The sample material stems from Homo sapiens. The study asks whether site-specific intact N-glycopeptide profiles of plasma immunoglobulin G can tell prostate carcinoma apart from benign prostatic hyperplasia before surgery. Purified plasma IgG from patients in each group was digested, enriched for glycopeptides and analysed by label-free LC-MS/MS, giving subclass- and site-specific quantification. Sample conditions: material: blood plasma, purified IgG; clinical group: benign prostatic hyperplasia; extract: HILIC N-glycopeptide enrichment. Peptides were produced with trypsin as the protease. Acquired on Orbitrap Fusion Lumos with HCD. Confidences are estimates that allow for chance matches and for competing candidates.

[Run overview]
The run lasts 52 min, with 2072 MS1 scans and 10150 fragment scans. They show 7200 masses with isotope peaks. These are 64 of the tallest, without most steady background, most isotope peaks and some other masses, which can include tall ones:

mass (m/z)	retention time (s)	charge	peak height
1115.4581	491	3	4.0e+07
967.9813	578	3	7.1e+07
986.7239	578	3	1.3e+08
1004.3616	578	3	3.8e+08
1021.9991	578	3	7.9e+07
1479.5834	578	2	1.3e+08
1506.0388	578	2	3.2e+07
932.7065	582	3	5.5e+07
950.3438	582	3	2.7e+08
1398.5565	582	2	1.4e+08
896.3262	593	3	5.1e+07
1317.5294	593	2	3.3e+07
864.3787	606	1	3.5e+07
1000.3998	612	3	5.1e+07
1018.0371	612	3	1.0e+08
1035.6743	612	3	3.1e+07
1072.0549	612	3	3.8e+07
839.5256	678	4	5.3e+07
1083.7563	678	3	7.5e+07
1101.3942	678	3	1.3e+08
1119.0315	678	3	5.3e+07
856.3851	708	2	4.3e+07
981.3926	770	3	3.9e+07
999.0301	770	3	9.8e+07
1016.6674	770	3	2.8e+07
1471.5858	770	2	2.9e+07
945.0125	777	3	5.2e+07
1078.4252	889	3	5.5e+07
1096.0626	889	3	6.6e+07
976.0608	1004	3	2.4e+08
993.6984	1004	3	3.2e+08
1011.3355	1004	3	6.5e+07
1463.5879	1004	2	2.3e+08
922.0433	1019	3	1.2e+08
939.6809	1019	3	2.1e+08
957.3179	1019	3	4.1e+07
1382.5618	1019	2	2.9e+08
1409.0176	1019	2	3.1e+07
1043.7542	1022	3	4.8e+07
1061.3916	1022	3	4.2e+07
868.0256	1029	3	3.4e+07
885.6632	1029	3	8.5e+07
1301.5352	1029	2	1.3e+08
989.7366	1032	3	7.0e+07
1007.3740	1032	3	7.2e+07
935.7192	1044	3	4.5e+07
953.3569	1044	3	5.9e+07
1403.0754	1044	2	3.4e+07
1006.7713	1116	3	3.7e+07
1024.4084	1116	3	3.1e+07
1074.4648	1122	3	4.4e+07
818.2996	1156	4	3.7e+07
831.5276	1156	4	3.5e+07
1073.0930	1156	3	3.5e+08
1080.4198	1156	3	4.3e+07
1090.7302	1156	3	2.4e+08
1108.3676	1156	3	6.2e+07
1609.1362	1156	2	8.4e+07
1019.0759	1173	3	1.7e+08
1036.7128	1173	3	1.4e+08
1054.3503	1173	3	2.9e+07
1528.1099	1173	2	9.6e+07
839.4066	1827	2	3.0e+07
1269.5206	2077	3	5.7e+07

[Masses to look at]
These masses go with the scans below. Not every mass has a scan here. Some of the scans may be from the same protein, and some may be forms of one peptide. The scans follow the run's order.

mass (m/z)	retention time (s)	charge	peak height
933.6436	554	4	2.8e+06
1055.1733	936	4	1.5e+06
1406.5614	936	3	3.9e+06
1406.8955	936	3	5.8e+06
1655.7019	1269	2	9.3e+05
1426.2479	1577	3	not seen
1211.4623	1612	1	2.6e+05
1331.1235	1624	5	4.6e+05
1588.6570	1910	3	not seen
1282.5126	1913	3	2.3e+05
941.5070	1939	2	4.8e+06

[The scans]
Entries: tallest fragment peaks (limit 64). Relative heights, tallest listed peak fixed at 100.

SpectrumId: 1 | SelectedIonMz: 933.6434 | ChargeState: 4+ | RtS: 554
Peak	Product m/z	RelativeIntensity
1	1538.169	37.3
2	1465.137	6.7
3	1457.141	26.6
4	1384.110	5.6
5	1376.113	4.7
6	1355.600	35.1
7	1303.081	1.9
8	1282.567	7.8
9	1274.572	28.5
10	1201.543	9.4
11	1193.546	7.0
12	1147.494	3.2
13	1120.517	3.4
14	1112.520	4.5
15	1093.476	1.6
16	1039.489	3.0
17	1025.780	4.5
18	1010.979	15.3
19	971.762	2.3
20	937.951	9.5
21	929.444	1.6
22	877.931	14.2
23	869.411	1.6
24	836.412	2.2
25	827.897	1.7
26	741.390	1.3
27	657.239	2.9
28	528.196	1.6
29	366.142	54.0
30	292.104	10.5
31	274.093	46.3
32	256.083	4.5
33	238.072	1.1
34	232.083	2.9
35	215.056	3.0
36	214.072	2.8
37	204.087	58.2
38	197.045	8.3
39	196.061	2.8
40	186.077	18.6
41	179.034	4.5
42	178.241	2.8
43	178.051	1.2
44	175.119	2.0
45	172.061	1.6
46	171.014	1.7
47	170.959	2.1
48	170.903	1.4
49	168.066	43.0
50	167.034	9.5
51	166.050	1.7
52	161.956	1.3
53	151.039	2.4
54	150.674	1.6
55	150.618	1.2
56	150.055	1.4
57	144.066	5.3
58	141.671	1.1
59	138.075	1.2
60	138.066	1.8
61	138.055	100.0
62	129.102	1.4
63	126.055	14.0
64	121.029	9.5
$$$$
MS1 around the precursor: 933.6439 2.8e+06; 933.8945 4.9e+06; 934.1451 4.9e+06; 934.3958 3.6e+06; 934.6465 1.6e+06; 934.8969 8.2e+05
Fragment annotation: -
Hits: unidentified

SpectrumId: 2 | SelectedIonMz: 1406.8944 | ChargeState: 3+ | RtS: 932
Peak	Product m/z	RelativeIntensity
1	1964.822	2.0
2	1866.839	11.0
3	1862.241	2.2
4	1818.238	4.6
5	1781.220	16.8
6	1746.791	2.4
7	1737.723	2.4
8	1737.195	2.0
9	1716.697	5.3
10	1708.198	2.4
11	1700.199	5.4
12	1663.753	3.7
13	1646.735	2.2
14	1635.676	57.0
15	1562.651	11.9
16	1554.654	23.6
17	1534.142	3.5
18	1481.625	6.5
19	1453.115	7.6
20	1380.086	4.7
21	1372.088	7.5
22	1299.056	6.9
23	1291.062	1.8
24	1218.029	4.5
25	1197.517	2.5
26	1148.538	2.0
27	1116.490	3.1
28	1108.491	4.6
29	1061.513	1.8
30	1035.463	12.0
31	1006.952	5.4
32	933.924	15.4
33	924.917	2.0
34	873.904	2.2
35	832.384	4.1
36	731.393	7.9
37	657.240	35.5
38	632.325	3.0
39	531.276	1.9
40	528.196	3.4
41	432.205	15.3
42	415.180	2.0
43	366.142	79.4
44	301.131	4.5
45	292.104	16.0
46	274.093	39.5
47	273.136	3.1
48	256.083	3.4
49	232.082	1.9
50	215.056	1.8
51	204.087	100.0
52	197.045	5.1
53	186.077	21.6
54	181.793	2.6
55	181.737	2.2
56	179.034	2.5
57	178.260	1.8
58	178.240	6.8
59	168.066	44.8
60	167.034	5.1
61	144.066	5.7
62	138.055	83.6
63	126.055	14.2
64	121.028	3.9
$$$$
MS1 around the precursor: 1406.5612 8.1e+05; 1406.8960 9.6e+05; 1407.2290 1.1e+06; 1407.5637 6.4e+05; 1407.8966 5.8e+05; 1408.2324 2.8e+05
Fragment annotation: oxonium HexNAc fragment 138.055 | oxonium HexNAc fragment 144.066 | oxonium HexNAc-2H2O 168.066 | oxonium HexNAc-H2O 186.077 | oxonium HexNAc 204.087 | a2 273.136 | oxonium NeuAc-H2O 274.093 | oxonium NeuAc 292.104 | b2 301.131 | oxonium HexHexNAc 366.142 | y3-NH3 415.180 | y3 432.205 | oxonium Hex2HexNAc 528.196 | y4 531.276 | y5 632.325 | oxonium HexHexNAcNeuAc 657.240 | y6 731.393 | Y0^2+ 832.384 | Y1^2+ 933.924 | Y1+Fuc^2+ 1006.952 | Y2^2+ 1035.463 | y9 1061.513 | Y2+Fuc^2+ 1108.491 | Y3^2+ 1116.490 | y10 1148.538 | Y4^2+ 1197.517 | Y0 1663.753 | Y1 1866.839
Hits:
#1 HYTN[+2553.9097]SSQDVTVPC[+57.0215]R picked at isotope +1 (high)
From: Immunoglobulin alpha-2 heavy chain (P0DOX2) (or a close relative)

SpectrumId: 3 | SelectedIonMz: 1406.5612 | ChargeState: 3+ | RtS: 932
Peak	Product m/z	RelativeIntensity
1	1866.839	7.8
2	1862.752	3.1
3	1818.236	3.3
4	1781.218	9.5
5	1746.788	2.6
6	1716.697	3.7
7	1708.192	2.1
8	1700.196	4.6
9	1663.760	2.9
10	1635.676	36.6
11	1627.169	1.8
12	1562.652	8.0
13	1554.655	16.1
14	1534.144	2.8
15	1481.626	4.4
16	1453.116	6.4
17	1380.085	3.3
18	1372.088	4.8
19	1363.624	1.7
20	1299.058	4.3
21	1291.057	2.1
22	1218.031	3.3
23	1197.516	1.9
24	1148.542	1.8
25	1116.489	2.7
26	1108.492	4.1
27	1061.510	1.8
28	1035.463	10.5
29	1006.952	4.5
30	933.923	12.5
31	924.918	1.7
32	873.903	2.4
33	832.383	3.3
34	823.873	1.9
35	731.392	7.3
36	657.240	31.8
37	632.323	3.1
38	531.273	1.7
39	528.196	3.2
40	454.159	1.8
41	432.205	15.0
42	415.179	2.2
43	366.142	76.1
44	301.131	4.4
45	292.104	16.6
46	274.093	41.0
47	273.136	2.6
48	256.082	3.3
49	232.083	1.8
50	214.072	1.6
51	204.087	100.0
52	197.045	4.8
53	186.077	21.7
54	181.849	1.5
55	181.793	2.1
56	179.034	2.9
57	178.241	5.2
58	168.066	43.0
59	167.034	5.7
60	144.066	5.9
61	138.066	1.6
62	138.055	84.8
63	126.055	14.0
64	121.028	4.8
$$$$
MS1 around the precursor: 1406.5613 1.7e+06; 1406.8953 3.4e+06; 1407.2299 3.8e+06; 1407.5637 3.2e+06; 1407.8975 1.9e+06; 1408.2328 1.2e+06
Fragment annotation: oxonium HexNAc fragment 138.055 | oxonium HexNAc fragment 144.066 | oxonium HexNAc-2H2O 168.066 | oxonium HexNAc-H2O 186.077 | oxonium HexNAc 204.087 | a2 273.136 | oxonium NeuAc-H2O 274.093 | oxonium NeuAc 292.104 | b2 301.131 | oxonium HexHexNAc 366.142 | y3-NH3 415.179 | y3 432.205 | oxonium Hex2HexNAc 528.196 | y4 531.273 | y5 632.323 | oxonium HexHexNAcNeuAc 657.240 | y6 731.392 | Y0^2+ 832.383 | Y1^2+ 933.923 | Y1+Fuc^2+ 1006.952 | Y2^2+ 1035.463 | y9 1061.510 | Y2+Fuc^2+ 1108.492 | Y3^2+ 1116.489 | y10 1148.542 | Y4^2+ 1197.516 | y12 1363.624 | Y0 1663.760 | Y1 1866.839
Hits:
#1 HYTN[+2553.9097]SSQDVTVPC[+57.0215]R (high)
From: Immunoglobulin alpha-2 heavy chain (P0DOX2) (or a close relative)

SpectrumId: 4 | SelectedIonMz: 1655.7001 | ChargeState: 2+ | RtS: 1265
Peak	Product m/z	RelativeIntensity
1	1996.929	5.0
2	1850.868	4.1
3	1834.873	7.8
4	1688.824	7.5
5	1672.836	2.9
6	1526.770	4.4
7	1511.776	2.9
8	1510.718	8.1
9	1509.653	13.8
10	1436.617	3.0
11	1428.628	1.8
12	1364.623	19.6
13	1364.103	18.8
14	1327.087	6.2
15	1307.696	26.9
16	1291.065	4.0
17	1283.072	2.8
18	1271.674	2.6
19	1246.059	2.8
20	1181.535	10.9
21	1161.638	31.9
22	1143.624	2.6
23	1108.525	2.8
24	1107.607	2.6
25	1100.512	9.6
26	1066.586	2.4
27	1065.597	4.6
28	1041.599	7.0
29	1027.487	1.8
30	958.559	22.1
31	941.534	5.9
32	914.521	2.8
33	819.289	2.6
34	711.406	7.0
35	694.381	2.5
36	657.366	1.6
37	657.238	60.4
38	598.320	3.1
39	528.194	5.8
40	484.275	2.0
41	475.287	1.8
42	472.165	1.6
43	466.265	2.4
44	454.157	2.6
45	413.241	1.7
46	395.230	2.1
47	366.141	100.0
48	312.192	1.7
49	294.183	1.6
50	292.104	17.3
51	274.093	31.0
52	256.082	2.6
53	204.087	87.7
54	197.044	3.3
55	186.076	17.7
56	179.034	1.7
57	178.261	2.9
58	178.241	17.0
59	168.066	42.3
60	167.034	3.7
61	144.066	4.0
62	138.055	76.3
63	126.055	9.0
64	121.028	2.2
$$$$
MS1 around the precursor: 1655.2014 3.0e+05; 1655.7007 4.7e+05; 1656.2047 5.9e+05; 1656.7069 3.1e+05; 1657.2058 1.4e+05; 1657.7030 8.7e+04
Fragment annotation: oxonium HexNAc fragment 138.055 | oxonium HexNAc fragment 144.066 | oxonium HexNAc-2H2O 168.066 | oxonium HexNAc-H2O 186.076 | oxonium HexNAc 204.087 | oxonium NeuAc-H2O 274.093 | oxonium NeuAc 292.104 | b3-H2O 294.183 | b3 312.192 | oxonium HexHexNAc 366.141 | b4-H2O 395.230 | b4 413.241 | b5-H2O 466.265 | y4 475.287 | b5 484.275 | oxonium Hex2HexNAc 528.194 | b6 598.320 | oxonium HexHexNAcNeuAc 657.238 | b7-NH3 694.381 | b7 711.406 | Y0 958.559 | Y1 1161.638 | Y1+Fuc 1307.696 | Y3 1526.770 | Y4 1688.824 | Y5 1850.868
Hits:
#1 TPLTAN[+2350.8304]ITK picked at isotope +1 (high)
From: Immunoglobulin alpha-2 heavy chain (P0DOX2) (or a close relative)

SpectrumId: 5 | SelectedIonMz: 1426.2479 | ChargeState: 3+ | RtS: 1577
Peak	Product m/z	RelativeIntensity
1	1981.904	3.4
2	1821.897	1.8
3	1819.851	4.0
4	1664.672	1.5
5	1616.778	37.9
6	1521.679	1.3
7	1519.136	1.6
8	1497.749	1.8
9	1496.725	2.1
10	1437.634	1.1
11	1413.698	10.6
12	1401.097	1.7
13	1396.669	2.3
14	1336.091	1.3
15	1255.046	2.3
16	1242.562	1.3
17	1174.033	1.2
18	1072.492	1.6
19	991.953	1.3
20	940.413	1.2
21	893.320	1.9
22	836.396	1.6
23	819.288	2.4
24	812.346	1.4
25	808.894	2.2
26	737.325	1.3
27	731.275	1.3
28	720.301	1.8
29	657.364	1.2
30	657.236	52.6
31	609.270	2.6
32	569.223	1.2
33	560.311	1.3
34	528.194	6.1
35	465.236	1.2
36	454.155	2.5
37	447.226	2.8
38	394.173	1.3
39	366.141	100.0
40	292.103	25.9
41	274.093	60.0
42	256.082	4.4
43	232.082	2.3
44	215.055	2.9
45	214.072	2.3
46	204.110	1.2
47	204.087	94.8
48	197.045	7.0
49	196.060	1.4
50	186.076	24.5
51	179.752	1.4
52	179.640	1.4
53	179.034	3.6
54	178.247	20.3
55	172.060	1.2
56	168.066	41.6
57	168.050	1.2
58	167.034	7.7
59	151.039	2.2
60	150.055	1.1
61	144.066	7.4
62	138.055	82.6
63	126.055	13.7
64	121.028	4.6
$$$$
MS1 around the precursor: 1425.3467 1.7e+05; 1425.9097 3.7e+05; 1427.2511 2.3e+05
Fragment annotation: oxonium HexNAc fragment 138.055 | oxonium HexNAc fragment 144.066 | oxonium HexNAc-2H2O 168.066 | oxonium HexNAc-H2O 186.076 | oxonium HexNAc 204.087 | oxonium NeuAc-H2O 274.093 | oxonium NeuAc 292.103 | oxonium HexHexNAc 366.141 | y3 394.173 | b4-H2O 447.226 | b4 465.236 | oxonium Hex2HexNAc 528.194 | b5-H2O 560.311 | y5 609.270 | oxonium HexHexNAcNeuAc 657.236 | y6-NH3 720.301 | y6 737.325 | Y1^2+ 808.894 | y7 836.396 | Y4^2+ 1072.492 | Y0 1413.698 | Y1 1616.778 | Y2 1819.851 | Y3 1981.904
Hits:
#1 ITYSIVQTN[+2861.0001]C[+57.0215]SK picked at isotope +2 (high)
From: Kininogen-1 (KNG1, P01042)

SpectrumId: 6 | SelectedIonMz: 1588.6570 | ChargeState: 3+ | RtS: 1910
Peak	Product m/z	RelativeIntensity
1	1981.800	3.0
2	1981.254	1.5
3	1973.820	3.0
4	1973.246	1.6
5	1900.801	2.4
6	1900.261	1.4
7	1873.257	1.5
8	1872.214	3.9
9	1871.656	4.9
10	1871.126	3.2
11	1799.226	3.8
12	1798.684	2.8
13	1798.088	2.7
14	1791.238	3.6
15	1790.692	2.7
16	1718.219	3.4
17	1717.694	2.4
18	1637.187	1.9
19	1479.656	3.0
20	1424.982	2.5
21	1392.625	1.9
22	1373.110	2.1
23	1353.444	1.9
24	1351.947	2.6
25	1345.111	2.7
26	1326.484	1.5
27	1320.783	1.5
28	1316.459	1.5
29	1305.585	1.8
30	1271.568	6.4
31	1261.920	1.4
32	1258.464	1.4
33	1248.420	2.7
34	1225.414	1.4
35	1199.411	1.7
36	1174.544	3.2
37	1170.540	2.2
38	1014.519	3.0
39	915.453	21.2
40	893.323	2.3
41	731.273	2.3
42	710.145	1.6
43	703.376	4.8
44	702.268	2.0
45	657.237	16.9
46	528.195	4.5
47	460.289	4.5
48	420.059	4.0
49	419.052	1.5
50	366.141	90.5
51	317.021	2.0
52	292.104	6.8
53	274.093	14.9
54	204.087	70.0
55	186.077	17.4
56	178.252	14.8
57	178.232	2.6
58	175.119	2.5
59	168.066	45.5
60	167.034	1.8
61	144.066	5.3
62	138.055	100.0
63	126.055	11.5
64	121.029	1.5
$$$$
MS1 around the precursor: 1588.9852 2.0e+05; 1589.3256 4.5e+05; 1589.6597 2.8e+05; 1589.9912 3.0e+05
Fragment annotation: oxonium HexNAc fragment 138.055 | oxonium HexNAc fragment 144.066 | oxonium HexNAc-2H2O 168.066 | y1 175.119 | oxonium HexNAc-H2O 186.077 | oxonium HexNAc 204.087 | oxonium NeuAc-H2O 274.093 | oxonium NeuAc 292.104 | oxonium HexHexNAc 366.141 | y4 460.289 | oxonium Hex2HexNAc 528.195 | oxonium HexHexNAcNeuAc 657.237 | y6 703.376 | y8 915.453 | y9 1014.519 | y10 1174.544 | Y1^2+ 1271.568 | y11 1305.585 | Y2^2+ 1373.110 | y12 1392.625 | y13 1479.656
Hits:
#1 GLTFQQN[+2424.8671]ASSMC[+57.0215]VPDQDTAIR (high)
From: Immunoglobulin heavy constant mu (IGHM, P01871) (or a close relative)

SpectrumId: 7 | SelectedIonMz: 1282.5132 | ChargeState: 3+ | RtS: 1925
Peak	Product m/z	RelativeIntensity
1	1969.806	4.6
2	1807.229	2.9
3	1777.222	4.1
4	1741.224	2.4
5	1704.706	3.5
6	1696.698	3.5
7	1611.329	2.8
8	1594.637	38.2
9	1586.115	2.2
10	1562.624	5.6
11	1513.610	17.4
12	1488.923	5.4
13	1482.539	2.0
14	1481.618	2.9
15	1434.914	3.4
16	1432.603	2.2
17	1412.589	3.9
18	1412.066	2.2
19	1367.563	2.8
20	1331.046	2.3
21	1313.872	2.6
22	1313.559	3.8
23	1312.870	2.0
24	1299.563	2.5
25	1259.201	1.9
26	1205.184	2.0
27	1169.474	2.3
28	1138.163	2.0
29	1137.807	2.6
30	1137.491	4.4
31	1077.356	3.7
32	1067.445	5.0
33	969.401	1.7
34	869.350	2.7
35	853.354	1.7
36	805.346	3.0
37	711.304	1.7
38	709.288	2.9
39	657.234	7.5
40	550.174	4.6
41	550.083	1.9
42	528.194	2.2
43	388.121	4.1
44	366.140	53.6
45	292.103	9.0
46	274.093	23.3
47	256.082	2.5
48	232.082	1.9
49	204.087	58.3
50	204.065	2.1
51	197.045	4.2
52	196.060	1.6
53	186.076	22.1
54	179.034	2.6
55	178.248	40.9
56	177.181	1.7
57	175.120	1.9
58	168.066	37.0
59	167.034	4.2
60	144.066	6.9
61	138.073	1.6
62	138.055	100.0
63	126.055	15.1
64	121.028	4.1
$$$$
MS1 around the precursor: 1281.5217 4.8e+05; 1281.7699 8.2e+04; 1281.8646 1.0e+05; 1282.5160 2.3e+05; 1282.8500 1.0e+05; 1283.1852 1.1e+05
Fragment annotation: b5 657.234 | b24^2+ 1513.610 | y25-NH3^2+ 1586.115 | y25^2+ 1594.637
Hits:
#1 ETC[+57.0215]EHNHRQC[+57.0215]SRHAFC[+57.0215]TDYATGFC[+57.0215]C[+57.0215]HC[+57.0215]QSK picked at isotope +1 (low)
From: Nidogen-2 (NID2, Q14112), if the peptide is right

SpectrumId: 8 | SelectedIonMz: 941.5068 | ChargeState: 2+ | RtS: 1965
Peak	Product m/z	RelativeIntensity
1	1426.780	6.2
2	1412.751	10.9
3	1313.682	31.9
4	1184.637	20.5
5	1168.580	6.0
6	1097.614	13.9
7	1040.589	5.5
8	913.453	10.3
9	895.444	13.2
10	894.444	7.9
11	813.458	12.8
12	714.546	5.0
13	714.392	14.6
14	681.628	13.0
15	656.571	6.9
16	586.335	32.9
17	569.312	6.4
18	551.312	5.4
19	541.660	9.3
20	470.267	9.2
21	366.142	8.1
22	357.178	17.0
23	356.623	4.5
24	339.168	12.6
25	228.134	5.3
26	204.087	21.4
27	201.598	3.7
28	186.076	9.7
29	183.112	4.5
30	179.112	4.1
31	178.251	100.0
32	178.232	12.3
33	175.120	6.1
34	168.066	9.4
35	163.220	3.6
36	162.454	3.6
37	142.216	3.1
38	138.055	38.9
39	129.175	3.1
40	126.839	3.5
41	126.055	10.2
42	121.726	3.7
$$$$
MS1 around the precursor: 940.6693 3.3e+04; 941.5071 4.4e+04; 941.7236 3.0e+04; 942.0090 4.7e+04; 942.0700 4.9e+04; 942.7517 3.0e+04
Fragment annotation: y1 175.120 | b3-H2O 339.168 | b3 357.178 | b4 470.267 | b6 714.392
Hits:
#1 EINLMLSTYAKLLSER picked at isotope +1 (very low)
#2 DIKLENLMLDKDGHIK (very low)
#3 VENIIRGM[+15.9949]SHSPSVALR (very low)
The evidence is split between these peptides.
From: Testis-expressed protein 12 (TEX12, Q9BXU0), if the peptide is right

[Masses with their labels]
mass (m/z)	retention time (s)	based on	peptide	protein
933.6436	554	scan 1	unassigned	-
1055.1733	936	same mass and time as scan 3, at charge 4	HYTN[+2553.9097]SSQDVTVPC[+57.0215]R	Immunoglobulin alpha-2 heavy chain (P0DOX2) (or a close relative)
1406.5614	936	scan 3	HYTN[+2553.9097]SSQDVTVPC[+57.0215]R	Immunoglobulin alpha-2 heavy chain (P0DOX2) (or a close relative)
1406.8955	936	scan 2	HYTN[+2553.9097]SSQDVTVPC[+57.0215]R picked at isotope +1	Immunoglobulin alpha-2 heavy chain (P0DOX2) (or a close relative)
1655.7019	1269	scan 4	TPLTAN[+2350.8304]ITK picked at isotope +1	Immunoglobulin alpha-2 heavy chain (P0DOX2) (or a close relative)
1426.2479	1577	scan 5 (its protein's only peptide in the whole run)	ITYSIVQTN[+2861.0001]C[+57.0215]SK picked at isotope +2	KNG1 (rests on one peptide)
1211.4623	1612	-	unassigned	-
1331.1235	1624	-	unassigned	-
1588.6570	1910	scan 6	GLTFQQN[+2424.8671]ASSMC[+57.0215]VPDQDTAIR	IGHM (or a close relative)
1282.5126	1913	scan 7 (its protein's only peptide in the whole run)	ETC[+57.0215]EHNHRQC[+57.0215]SRHAFC[+57.0215]TDYATGFC[+57.0215]C[+57.0215]HC[+57.0215]QSK picked at isotope +1 (uncertain)	NID2, if the peptide is right (rests on one peptide)
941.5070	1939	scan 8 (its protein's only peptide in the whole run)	EINLMLSTYAKLLSER picked at isotope +1 (only a guess)	TEX12, if the peptide is right (rests on one peptide)

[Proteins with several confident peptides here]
- Scans 2, 3 and 4: 2 peptides of Immunoglobulin alpha-2 heavy chain (P0DOX2). These scans cover residues 204-217 and 315-323 of its 455 residues. Each could also come from a close relative.